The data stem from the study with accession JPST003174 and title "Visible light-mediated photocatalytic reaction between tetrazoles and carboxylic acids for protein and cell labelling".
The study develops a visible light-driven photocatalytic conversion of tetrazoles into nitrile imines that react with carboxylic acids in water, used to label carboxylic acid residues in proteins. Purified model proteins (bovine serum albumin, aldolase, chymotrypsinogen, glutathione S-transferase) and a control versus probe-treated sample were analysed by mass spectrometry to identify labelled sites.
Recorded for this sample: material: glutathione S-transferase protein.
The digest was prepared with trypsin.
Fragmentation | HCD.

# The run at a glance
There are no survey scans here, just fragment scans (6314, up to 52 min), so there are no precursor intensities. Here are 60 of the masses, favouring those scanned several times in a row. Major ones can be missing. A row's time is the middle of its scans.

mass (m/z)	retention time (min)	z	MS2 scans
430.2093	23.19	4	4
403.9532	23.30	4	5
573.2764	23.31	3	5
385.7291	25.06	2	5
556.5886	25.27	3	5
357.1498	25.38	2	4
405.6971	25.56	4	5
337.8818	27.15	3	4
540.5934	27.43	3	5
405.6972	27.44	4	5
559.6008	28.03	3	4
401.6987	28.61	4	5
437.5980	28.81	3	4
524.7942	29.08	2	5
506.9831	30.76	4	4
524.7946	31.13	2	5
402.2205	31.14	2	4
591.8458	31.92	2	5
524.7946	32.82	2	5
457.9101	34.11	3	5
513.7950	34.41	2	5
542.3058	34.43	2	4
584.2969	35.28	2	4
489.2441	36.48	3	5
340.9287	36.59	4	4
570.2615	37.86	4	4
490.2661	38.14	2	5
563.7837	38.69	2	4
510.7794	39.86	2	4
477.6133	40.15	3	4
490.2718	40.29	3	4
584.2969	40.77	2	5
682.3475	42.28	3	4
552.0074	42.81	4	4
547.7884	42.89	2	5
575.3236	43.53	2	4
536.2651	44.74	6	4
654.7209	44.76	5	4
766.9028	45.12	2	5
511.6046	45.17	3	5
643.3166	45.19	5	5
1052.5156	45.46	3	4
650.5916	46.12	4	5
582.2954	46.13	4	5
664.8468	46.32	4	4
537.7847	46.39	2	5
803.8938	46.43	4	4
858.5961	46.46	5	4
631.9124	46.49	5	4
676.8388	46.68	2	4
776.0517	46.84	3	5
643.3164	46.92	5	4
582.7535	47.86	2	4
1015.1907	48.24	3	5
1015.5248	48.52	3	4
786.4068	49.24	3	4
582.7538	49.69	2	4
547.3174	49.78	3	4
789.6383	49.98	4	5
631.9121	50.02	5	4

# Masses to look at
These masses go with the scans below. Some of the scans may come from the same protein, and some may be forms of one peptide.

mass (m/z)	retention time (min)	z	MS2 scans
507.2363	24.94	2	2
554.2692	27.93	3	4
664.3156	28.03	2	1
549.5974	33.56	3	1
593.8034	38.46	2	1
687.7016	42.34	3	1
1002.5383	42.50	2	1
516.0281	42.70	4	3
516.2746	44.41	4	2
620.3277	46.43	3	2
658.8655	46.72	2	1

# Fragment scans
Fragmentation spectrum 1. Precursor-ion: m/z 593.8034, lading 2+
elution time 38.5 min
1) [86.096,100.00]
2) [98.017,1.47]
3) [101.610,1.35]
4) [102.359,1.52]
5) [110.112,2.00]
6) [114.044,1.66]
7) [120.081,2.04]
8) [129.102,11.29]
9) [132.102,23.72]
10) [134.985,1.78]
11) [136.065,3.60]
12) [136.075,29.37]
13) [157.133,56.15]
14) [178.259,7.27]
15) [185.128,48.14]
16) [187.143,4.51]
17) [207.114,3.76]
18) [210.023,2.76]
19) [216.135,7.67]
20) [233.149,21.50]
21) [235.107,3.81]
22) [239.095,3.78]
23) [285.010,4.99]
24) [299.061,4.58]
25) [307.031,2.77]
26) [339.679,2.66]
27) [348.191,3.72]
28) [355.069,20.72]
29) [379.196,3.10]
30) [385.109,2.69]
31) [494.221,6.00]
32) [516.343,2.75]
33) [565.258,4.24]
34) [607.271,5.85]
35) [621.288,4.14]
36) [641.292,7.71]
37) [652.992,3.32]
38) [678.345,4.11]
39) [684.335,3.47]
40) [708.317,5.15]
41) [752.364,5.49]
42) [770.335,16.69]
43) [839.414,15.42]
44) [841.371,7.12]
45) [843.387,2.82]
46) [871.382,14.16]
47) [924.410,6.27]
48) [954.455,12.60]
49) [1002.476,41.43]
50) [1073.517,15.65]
Ranking:
* IAYSKDFETL, 0.99
Source protein: Glutathione S-transferase class-mu 26 kDa isozyme (P08515, Schistosoma japonicum)
Identified fragments: 86.096 -> imm L/I; 120.081 -> imm F; 132.102 -> y1; 136.075 -> imm Y; 157.133 -> a2; 185.128 -> b2; 207.114 -> int AY-CO; 216.135 -> int SK; 233.149 -> y2; 235.107 -> int AY; 339.679 -> b6^2+; 348.191 -> b3; 379.196 -> int YSK; 494.221 -> int YSKD; 678.345 -> b6; 839.414 -> y7; 954.455 -> b8; 1002.476 -> y8; 1073.517 -> y9

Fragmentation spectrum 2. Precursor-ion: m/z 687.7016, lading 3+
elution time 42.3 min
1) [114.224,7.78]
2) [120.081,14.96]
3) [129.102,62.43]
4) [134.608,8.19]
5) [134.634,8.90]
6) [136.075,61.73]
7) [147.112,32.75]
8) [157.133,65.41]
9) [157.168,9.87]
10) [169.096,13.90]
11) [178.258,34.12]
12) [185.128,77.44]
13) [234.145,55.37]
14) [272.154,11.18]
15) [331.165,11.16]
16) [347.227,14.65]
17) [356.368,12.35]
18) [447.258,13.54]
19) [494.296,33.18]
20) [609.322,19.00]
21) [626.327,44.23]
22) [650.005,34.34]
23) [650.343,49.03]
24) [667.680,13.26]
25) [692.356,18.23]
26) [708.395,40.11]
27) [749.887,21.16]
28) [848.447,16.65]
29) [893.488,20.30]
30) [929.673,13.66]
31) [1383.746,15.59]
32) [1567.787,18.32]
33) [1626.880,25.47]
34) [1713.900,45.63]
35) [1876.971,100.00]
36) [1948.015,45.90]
Relative to scan 1, this peptide measures about 874.49 Da heavier. Recurring here: scan 1's b2. Moved by the same mass: that scan's y7 to 1713.900 (y14 here), y8 to 1876.971 (y15 here), y9 to 1948.015 (y16 here).
Ranking:
* IAYSKDFETLK[+57.0215]VDFLSK, 0.80
* IAYSKDFE[+57.0215]TLKVDFLSK, 0.10
Too few site-determining ions to place the modification firmly.
Source protein: Glutathione S-transferase class-mu 26 kDa isozyme (P08515, Schistosoma japonicum)
Identified fragments for the leading candidate: 120.081 -> imm F; 129.102 -> y1-H2O; 136.075 -> imm Y; 147.112 -> y1; 157.133 -> a2; 185.128 -> b2; 234.145 -> y2; 331.165 -> b6-NH3^2+; 347.227 -> y3; 447.258 -> y7^2+; 494.296 -> y4; 609.322 -> y5; 626.327 -> y15^3+; 650.005 -> y16^3+; 650.343 -> y16^3+ isotope; 708.395 -> y6; 749.887 -> y12^2+; 848.447 -> y14-H2O^2+; 1383.746 -> y11; 1567.787 -> b13; 1626.880 -> y13; 1713.900 -> y14; 1876.971 -> y15; 1948.015 -> y16

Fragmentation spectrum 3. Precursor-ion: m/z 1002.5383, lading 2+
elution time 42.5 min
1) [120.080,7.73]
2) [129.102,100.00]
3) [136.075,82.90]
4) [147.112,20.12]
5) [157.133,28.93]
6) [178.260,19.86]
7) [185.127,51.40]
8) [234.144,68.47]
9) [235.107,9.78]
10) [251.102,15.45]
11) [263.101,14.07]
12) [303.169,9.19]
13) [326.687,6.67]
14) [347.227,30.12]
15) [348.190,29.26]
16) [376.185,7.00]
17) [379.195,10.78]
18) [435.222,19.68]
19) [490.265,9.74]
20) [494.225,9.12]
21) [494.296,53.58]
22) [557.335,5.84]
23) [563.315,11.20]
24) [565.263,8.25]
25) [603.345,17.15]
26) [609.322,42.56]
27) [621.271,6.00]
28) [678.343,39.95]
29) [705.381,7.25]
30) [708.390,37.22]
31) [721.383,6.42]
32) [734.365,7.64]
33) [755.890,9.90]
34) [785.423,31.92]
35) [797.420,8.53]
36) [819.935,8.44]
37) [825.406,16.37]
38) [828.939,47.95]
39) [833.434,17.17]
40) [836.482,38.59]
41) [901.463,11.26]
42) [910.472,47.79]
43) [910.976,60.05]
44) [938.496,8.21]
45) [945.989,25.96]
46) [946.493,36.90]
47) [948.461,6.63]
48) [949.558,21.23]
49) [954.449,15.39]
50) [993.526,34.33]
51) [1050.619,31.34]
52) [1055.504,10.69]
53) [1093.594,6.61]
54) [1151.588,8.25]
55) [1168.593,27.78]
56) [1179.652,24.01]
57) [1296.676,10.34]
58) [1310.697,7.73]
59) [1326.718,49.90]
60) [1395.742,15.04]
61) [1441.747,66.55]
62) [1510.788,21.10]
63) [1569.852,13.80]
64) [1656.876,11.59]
Compared with scan 1, this peptide measures about 817.47 Da heavier. Recurring here: that scan's b2, b3, b6 and b8. Shifted by that mass: that scan's y1 to 949.558 (y8 here), y2 to 1050.619 (y9 here), y7 to 1656.876 (y14 here).
Ranking:
* IAYSKDFETLKVDFLSK, 0.99
Source protein: Glutathione S-transferase class-mu 26 kDa isozyme (P08515, Schistosoma japonicum)
Identified fragments: 120.080 -> imm F; 129.102 -> y1-H2O; 136.075 -> imm Y; 147.112 -> y1; 157.133 -> a2; 185.127 -> b2; 234.144 -> y2; 235.107 -> int AY; 251.102 -> int YS; 263.101 -> int DF; 347.227 -> y3; 348.190 -> b3; 376.185 -> int DFL; 379.195 -> int YSK; 435.222 -> b4; 490.265 -> int KVDF; 494.225 -> int YSKD; 494.296 -> y4; 563.315 -> b5; 609.322 -> y5; 678.343 -> b6; 708.390 -> y6; 721.383 -> y12^2+; 755.890 -> b13^2+; 785.423 -> y13^2+; 797.420 -> a7; 819.935 -> y14-H2O^2+; 825.406 -> b7; 828.939 -> y14^2+; 836.482 -> y7; 901.463 -> y15-H2O^2+; 910.472 -> y15^2+; 910.976 -> y15^2+ isotope; 945.989 -> y16^2+; 946.493 -> y16^2+ isotope; 949.558 -> y8; 954.449 -> b8; 993.526 -> parent-H2O^2+; 1050.619 -> y9; 1055.504 -> b9; 1168.593 -> b10; 1179.652 -> y10; 1296.676 -> b11; 1326.718 -> y11; 1395.742 -> b12; 1441.747 -> y12; 1510.788 -> b13; 1569.852 -> y13; 1656.876 -> y14

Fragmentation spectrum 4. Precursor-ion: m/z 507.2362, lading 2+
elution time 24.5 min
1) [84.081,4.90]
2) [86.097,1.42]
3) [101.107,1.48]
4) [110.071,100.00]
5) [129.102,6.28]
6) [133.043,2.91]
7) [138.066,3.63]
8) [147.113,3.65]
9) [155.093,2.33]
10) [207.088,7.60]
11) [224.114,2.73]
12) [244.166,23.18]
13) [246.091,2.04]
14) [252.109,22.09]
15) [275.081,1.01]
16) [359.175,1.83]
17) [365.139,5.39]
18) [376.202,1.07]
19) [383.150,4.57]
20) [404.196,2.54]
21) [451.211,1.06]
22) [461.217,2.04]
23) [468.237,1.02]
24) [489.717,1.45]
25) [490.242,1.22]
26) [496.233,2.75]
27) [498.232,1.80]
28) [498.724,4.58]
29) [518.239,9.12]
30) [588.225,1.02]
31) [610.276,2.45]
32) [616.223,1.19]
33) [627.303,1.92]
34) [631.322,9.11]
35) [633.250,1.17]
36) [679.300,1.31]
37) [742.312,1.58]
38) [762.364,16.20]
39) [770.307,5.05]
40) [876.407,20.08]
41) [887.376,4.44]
Ranking:
* HNMLGGC[+57.0215]PK, 0.99
Source protein: Glutathione S-transferase class-mu 26 kDa isozyme (P08515, Schistosoma japonicum)
Identified fragments: 84.081 -> imm K-NH3; 86.097 -> imm L/I; 101.107 -> imm K; 110.071 -> imm H; 129.102 -> y1-H2O; 133.043 -> imm C(cam); 147.113 -> y1; 224.114 -> a2; 244.166 -> y2; 246.091 -> int NM; 252.109 -> b2; 275.081 -> int GGC[+57.0215]; 359.175 -> int NML; 365.139 -> b3-H2O; 383.150 -> b3; 404.196 -> y3; 461.217 -> y4; 468.237 -> a4; 496.233 -> b4; 498.232 -> parent-H2O^2+; 498.724 -> parent-NH3^2+; 518.239 -> y5; 610.276 -> b6; 631.322 -> y6; 742.312 -> a7; 762.364 -> y7; 770.307 -> b7; 876.407 -> y8

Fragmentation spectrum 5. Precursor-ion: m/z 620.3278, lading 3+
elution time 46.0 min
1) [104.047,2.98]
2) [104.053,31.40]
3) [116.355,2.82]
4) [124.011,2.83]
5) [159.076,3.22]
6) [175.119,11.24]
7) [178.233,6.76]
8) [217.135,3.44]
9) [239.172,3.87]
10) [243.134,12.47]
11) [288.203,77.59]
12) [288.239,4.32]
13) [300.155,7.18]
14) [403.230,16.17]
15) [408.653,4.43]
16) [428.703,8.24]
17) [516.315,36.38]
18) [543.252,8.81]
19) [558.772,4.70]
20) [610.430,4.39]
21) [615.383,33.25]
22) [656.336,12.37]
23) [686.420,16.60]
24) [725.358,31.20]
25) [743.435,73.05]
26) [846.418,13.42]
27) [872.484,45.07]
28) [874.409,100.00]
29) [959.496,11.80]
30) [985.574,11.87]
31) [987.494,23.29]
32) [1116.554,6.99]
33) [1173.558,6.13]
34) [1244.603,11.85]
Ranking:
* ERAE[+57.0215]ISMLEGAVLDIR, 0.30
* E[+57.0215]RAEISMLEGAVLDIR, 0.30
* [+57.0215]-ERAEISMLEGAVLDIR, 0.10
Too few site-determining ions to place the modification firmly.
Source protein: Glutathione S-transferase class-mu 26 kDa isozyme (P08515, Schistosoma japonicum), if the peptide is right
Identified fragments for the leading candidate: 104.053 -> imm M; 175.119 -> y1; 243.134 -> int LE; 288.203 -> y2; 300.155 -> int E[+57.0215]I; 403.230 -> y3; 428.703 -> b7-H2O^2+; 516.315 -> y4; 543.252 -> b4; 558.772 -> b9^2+; 615.383 -> y5; 656.336 -> b5; 686.420 -> y6; 725.358 -> b6-H2O; 743.435 -> y7; 846.418 -> a7; 872.484 -> y8; 874.409 -> b7; 959.496 -> a8; 985.574 -> y9; 987.494 -> b8; 1173.558 -> b10; 1244.603 -> b11

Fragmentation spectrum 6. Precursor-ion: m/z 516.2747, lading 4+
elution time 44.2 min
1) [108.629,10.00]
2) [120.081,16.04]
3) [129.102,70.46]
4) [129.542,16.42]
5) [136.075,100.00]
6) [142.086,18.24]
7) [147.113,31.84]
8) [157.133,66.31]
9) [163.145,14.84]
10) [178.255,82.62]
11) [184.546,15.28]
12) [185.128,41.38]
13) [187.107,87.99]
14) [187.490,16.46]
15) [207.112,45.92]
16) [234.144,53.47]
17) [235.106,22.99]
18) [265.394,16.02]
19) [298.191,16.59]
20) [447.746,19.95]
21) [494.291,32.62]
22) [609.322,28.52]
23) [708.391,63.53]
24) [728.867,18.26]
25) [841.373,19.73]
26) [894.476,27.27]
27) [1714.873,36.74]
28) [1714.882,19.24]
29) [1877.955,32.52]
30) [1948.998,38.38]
Compared with scan 3, this peptide measures about 58.01 Da heavier. The peaks in common include that scan's b2, y1, y2, y4, y5 and y6. Moved by the same mass: that scan's y14 to 1714.882.
Ranking:
* IAYSKDFETLK[+58.0055]VDFLSK, 0.70
Source protein: Glutathione S-transferase class-mu 26 kDa isozyme (P08515, Schistosoma japonicum), if the peptide is right
Identified fragments: 120.081 -> imm F; 129.102 -> y1-H2O; 136.075 -> imm Y; 147.113 -> y1; 157.133 -> a2; 185.128 -> b2; 207.112 -> int AY-CO; 234.144 -> y2; 235.106 -> int AY; 447.746 -> y7^2+; 494.291 -> y4; 609.322 -> y5; 708.391 -> y6; 1714.882 -> y14; 1877.955 -> y15; 1948.998 -> y16

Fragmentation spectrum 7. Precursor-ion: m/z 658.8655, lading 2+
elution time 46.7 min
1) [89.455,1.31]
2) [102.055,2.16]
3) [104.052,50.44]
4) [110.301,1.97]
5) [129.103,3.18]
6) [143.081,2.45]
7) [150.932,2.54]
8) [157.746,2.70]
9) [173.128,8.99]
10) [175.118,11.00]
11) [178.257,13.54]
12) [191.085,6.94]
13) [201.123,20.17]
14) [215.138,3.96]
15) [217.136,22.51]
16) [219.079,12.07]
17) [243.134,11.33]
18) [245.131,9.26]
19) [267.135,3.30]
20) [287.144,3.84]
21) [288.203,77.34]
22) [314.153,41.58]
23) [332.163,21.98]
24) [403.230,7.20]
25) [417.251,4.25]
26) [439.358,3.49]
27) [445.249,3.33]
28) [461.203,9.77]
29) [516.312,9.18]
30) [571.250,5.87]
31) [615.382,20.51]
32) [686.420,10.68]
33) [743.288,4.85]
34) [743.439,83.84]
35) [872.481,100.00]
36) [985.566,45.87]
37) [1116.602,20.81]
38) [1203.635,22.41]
Ranking:
* ISMLEGAVLDIR, 0.99
Source protein: Glutathione S-transferase class-mu 26 kDa isozyme (P08515, Schistosoma japonicum)
Identified fragments: 102.055 -> imm E; 104.052 -> imm M; 173.128 -> a2; 175.118 -> y1; 191.085 -> int SM-CO; 201.123 -> b2; 215.138 -> int LE-CO; 217.136 -> int ML-CO; 219.079 -> int SM; 243.134 -> int LE; 245.131 -> int ML; 288.203 -> y2; 314.153 -> b3-H2O; 332.163 -> b3; 403.230 -> y3; 417.251 -> a4; 445.249 -> b4; 461.203 -> int SMLE; 516.312 -> y4; 615.382 -> y5; 686.420 -> y6; 743.439 -> y7; 872.481 -> y8; 985.566 -> y9; 1116.602 -> y10; 1203.635 -> y11

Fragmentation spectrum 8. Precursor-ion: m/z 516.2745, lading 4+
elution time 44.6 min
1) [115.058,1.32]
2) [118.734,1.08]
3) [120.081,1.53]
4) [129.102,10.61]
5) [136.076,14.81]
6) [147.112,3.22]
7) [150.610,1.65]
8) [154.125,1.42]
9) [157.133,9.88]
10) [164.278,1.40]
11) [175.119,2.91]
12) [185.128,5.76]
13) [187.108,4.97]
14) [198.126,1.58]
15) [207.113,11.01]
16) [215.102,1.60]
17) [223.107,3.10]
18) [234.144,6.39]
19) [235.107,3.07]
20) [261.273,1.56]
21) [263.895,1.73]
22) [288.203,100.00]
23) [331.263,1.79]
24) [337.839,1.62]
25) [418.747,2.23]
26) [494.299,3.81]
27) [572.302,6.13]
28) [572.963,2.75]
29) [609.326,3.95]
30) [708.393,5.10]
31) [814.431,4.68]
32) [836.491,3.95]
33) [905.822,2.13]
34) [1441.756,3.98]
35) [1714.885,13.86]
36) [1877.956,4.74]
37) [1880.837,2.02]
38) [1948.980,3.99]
Against scan 3, this peptide measures about 58.01 Da heavier. Recurring here: scan 3's b2, y1, y2, y4, y5, y6, y7 and y12. Moved by the same mass, divided by the ion's charge: scan 3's y13^2+ to 814.431, y14 to 1714.885.
Ranking:
* IAYSK[+58.0055]DFETLKVDFLSK, 0.75
Source protein: Glutathione S-transferase class-mu 26 kDa isozyme (P08515, Schistosoma japonicum), if the peptide is right
Identified fragments: 120.081 -> imm F; 129.102 -> y1-H2O; 136.076 -> imm Y; 147.112 -> y1; 157.133 -> a2; 185.128 -> b2; 234.144 -> y2; 418.747 -> y7^2+; 494.299 -> y4; 572.302 -> y14^3+; 609.326 -> y5; 708.393 -> y6; 814.431 -> y13^2+; 836.491 -> y7; 1441.756 -> y12; 1714.885 -> y14; 1877.956 -> y15; 1948.980 -> y16

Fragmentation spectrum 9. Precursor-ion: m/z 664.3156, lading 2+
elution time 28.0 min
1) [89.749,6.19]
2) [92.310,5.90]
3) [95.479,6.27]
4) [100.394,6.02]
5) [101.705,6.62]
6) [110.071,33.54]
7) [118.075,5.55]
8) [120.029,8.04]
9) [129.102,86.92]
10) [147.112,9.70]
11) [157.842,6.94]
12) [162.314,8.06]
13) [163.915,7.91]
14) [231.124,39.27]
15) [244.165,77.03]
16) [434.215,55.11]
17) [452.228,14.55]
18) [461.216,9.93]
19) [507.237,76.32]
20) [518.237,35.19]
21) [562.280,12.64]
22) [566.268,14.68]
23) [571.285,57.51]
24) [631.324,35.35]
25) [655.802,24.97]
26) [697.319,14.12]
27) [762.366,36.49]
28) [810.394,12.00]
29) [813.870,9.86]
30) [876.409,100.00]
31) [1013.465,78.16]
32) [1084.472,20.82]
Against scan 4, the neutral mass is about 314.16 Da heavier. The peaks in common include that scan's y1, y2, y4, y5, y6, y7 and y8. Shifted by that mass: scan 4's b2 to 566.268 (b5 here), b4 to 810.394 (b7 here), b7 to 1084.472 (b10 here).
Ranking:
* ADKHNMLGGC[+57.0215]PK, 0.99
Source protein: Glutathione S-transferase class-mu 26 kDa isozyme (P08515, Schistosoma japonicum)
Identified fragments: 110.071 -> imm H; 129.102 -> y1-H2O; 147.112 -> y1; 244.165 -> y2; 434.215 -> b8^2+; 452.228 -> b4; 461.216 -> y4; 507.237 -> y9^2+; 518.237 -> y5; 566.268 -> b5; 571.285 -> y10^2+; 631.324 -> y6; 655.802 -> parent-NH3^2+; 762.366 -> y7; 810.394 -> b7; 876.409 -> y8; 1013.465 -> y9; 1084.472 -> b10

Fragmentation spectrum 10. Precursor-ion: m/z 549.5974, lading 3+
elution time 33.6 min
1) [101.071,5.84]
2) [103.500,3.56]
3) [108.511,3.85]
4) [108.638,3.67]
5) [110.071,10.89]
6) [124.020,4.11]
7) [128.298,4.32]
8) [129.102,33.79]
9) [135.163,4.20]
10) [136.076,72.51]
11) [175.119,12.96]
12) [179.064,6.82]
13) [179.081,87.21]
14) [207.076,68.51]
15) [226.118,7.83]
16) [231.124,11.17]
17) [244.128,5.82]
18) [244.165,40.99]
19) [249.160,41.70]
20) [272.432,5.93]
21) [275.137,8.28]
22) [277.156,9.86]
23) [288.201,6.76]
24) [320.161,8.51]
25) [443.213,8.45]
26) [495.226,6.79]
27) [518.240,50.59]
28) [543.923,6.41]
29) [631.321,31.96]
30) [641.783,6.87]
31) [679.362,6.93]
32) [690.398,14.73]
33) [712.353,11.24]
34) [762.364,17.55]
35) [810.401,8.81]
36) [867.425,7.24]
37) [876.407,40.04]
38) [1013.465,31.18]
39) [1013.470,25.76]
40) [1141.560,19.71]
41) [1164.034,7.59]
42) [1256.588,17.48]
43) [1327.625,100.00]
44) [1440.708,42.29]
Against scan 9, the neutral mass is about 319.15 Da heavier. Recurring here: that scan's y2, y5, y6, y7, y8 and y9.
Ranking:
* [+43.0058]-YIADKHNMLGGC[+57.0215]PK, 0.85
Source protein: Glutathione S-transferase class-mu 26 kDa isozyme (P08515, Schistosoma japonicum)
Identified fragments: 110.071 -> imm H; 129.102 -> y1-H2O; 136.076 -> imm Y; 179.081 -> a1; 207.076 -> b1; 244.128 -> int DK; 244.165 -> y2; 320.161 -> b2; 443.213 -> b7^2+; 518.240 -> y5; 543.923 -> parent-NH3^3+; 631.321 -> y6; 762.364 -> y7; 876.407 -> y8; 1013.465 -> y9; 1141.560 -> y10; 1256.588 -> y11; 1327.625 -> y12; 1440.708 -> y13

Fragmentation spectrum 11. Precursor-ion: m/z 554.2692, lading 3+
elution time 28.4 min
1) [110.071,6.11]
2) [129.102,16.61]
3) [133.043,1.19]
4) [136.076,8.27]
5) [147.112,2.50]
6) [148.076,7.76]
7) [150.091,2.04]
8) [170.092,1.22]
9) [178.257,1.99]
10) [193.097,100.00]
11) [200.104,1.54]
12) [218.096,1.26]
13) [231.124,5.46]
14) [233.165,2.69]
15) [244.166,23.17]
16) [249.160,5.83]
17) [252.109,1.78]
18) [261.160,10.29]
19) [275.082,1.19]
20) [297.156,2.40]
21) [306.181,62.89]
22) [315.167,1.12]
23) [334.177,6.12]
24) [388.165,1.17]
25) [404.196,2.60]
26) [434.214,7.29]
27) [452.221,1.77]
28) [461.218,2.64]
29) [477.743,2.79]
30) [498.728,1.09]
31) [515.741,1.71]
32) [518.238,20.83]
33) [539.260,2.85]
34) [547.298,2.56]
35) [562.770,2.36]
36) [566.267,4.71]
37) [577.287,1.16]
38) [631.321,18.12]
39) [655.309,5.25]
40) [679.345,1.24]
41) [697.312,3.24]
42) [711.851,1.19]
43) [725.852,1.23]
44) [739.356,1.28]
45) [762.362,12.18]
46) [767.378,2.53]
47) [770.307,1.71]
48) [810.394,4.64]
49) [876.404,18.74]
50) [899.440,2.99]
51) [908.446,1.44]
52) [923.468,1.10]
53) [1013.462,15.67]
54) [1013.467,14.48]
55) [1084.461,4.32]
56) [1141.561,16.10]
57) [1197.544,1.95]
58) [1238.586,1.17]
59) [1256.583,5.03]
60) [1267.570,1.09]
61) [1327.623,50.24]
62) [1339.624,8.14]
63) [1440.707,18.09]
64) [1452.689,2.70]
Compared with scan 10, this peptide measures about 14.02 Da heavier. The peaks in common include that scan's y6, y7, y8, y9, y10, y11, y12 and y13. Moved by the same mass: that scan's b2 to 334.177.
Ranking:
* [+57.0215]-YIADKHNMLGGC[+57.0215]PK, 0.80
Source protein: Glutathione S-transferase class-mu 26 kDa isozyme (P08515, Schistosoma japonicum), if the peptide is right
Identified fragments: 110.071 -> imm H; 129.102 -> y1-H2O; 133.043 -> imm C(cam); 136.076 -> imm Y; 147.112 -> y1; 193.097 -> a1; 244.166 -> y2; 252.109 -> int HN; 275.082 -> int GGC[+57.0215]; 306.181 -> a2; 315.167 -> int ADK; 334.177 -> b2; 388.165 -> int LGGC[+57.0215]; 404.196 -> y3; 452.221 -> int ADKH; 461.218 -> y4; 498.728 -> y9-NH3^2+; 515.741 -> b8^2+; 518.238 -> y5; 562.770 -> y10-NH3^2+; 631.321 -> y6; 655.309 -> y12-H2O^2+; 711.851 -> y13-H2O^2+; 762.362 -> y7; 767.378 -> b6-H2O; 876.404 -> y8; 899.440 -> b7; 1013.467 -> y9; 1141.561 -> y10; 1238.586 -> y11-H2O; 1256.583 -> y11; 1327.623 -> y12; 1440.707 -> y13

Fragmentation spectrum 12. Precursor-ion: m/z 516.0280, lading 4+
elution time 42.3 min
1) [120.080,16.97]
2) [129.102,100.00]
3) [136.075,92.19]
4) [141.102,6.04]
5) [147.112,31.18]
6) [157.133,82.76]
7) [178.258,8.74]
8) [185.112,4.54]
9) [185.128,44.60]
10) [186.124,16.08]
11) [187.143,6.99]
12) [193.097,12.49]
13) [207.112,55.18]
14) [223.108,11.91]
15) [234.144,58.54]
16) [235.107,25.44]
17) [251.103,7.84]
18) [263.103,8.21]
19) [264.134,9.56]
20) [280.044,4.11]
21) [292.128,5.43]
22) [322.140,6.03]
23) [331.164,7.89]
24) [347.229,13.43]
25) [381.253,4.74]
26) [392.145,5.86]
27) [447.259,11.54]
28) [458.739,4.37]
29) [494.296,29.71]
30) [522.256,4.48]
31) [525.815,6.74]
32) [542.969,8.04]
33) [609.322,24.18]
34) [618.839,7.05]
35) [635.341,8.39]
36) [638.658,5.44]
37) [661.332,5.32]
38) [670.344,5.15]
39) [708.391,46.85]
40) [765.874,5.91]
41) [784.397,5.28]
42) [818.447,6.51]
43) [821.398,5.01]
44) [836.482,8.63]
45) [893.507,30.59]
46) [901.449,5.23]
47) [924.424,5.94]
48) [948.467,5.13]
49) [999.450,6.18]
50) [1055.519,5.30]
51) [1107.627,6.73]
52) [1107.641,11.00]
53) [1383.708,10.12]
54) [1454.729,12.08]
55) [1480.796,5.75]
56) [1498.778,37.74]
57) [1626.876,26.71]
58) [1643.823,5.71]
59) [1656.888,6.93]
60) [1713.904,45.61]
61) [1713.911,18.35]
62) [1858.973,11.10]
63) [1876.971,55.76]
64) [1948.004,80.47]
Against scan 3, this peptide measures about 57.02 Da heavier. Recurring here: that scan's b2, y1, y2, y3, y4, y5 and y6. Moved by the same mass, divided by the ion's charge: scan 3's b13^2+ to 784.397, y7 to 893.507, y9 to 1107.641, y12 to 1498.778, y13 to 1626.876.
Ranking:
* IAYSKDFETLK[+57.0215]VDFLSK, 0.85
Source protein: Glutathione S-transferase class-mu 26 kDa isozyme (P08515, Schistosoma japonicum)
Identified fragments: 120.080 -> imm F; 129.102 -> y1-H2O; 136.075 -> imm Y; 147.112 -> y1; 157.133 -> a2; 185.128 -> b2; 207.112 -> int AY-CO; 223.108 -> int YS-CO; 234.144 -> y2; 235.107 -> int AY; 251.103 -> int YS; 263.103 -> int DF; 322.140 -> int AYS; 331.164 -> b6-NH3^2+; 347.229 -> y3; 392.145 -> int DFE; 447.259 -> y7^2+; 494.296 -> y4; 542.969 -> y13^3+; 609.322 -> y5; 618.839 -> y10^2+; 708.391 -> y6; 784.397 -> b13^2+; 893.507 -> y7; 1107.641 -> y9; 1498.778 -> y12; 1626.876 -> y13; 1713.904 -> y14; 1858.973 -> y15-H2O; 1876.971 -> y15; 1948.004 -> y16

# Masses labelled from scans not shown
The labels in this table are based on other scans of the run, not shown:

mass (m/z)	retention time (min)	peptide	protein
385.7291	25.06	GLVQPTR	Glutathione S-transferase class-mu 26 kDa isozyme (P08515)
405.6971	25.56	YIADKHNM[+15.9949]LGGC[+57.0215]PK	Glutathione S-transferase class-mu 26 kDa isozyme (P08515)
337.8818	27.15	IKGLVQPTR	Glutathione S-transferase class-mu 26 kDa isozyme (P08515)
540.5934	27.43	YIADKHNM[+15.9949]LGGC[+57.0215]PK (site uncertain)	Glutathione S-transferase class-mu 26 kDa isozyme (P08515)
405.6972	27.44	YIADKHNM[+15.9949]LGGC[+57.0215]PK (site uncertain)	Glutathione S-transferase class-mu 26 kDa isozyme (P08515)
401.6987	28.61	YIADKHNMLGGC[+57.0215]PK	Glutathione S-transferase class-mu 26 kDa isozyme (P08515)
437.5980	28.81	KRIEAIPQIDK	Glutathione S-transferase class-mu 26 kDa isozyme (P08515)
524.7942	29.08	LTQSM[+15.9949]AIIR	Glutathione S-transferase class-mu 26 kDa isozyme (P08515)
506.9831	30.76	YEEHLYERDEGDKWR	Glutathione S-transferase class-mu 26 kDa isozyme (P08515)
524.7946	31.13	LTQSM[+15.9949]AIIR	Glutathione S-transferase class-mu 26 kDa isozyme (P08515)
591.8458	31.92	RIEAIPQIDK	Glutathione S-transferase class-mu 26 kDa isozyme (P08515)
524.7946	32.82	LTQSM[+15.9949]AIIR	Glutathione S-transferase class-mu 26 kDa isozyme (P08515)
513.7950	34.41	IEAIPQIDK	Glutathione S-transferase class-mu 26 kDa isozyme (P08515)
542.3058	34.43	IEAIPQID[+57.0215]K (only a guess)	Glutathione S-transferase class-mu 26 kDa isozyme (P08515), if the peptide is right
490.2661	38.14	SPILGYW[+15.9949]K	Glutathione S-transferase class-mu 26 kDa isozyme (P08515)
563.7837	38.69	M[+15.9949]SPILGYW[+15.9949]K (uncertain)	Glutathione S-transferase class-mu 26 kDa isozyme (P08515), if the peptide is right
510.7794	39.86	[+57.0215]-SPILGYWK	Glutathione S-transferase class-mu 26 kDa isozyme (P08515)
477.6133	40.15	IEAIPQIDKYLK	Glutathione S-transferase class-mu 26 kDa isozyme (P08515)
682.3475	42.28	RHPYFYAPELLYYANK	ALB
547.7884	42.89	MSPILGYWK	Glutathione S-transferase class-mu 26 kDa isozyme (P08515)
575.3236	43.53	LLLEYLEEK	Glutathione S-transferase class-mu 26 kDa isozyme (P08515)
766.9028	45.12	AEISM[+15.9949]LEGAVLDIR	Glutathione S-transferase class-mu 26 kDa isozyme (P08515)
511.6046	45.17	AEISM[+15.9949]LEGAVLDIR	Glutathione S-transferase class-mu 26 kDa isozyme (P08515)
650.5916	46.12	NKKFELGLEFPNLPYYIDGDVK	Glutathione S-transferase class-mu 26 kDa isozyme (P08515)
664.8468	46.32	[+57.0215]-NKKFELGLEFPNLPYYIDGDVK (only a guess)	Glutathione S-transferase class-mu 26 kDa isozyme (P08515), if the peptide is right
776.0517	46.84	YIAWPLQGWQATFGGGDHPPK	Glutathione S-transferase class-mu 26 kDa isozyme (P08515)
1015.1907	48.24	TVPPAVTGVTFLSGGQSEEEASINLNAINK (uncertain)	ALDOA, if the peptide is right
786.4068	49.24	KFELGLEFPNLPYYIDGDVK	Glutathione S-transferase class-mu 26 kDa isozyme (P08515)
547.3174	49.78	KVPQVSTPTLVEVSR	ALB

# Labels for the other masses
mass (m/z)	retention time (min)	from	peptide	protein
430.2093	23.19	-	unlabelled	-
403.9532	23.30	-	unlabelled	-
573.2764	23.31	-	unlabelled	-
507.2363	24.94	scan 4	HNMLGGC[+57.0215]PK	Glutathione S-transferase class-mu 26 kDa isozyme (P08515)
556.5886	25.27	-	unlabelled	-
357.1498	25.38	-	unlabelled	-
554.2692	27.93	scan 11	[+57.0215]-YIADKHNMLGGC[+57.0215]PK (uncertain)	Glutathione S-transferase class-mu 26 kDa isozyme (P08515), if the peptide is right
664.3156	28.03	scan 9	ADKHNMLGGC[+57.0215]PK	Glutathione S-transferase class-mu 26 kDa isozyme (P08515)
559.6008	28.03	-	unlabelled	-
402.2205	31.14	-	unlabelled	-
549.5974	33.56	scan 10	[+43.0058]-YIADKHNMLGGC[+57.0215]PK	Glutathione S-transferase class-mu 26 kDa isozyme (P08515)
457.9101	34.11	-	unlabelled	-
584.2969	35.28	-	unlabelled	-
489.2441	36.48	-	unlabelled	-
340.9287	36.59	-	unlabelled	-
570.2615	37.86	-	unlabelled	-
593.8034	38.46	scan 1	IAYSKDFETL	Glutathione S-transferase class-mu 26 kDa isozyme (P08515)
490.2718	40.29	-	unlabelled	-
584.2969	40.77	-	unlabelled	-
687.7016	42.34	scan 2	IAYSKDFETLK[+57.0215]VDFLSK (site uncertain)	Glutathione S-transferase class-mu 26 kDa isozyme (P08515)
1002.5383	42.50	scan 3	IAYSKDFETLKVDFLSK	Glutathione S-transferase class-mu 26 kDa isozyme (P08515)
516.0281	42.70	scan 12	IAYSKDFETLK[+57.0215]VDFLSK	Glutathione S-transferase class-mu 26 kDa isozyme (P08515)
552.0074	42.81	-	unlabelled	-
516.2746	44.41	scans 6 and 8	IAYSK[+58.0055]DFETLKVDFLSK (uncertain)	Glutathione S-transferase class-mu 26 kDa isozyme (P08515), if the peptide is right
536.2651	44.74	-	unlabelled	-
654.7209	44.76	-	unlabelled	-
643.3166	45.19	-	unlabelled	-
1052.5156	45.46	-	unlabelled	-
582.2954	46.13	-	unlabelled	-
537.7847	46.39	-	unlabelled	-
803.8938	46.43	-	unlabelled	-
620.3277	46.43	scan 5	ERAE[+57.0215]ISMLEGAVLDIR (only a guess)	Glutathione S-transferase class-mu 26 kDa isozyme (P08515), if the peptide is right
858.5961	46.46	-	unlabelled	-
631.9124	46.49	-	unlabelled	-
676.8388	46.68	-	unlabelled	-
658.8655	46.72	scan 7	ISMLEGAVLDIR	Glutathione S-transferase class-mu 26 kDa isozyme (P08515)
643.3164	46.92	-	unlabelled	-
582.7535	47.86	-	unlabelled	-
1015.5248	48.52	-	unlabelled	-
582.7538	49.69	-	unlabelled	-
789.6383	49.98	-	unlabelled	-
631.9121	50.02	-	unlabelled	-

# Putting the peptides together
- Scans 1, 2, 3, 4, 7, 9, 10 and 12: 6 peptides of Glutathione S-transferase class-mu 26 kDa isozyme (P08515, Schistosoma japonicum). These scans cover residues 74-87, 92-103 and 109-125 of its 218 residues. Scans 5, 6, 8 and 11 may belong here too.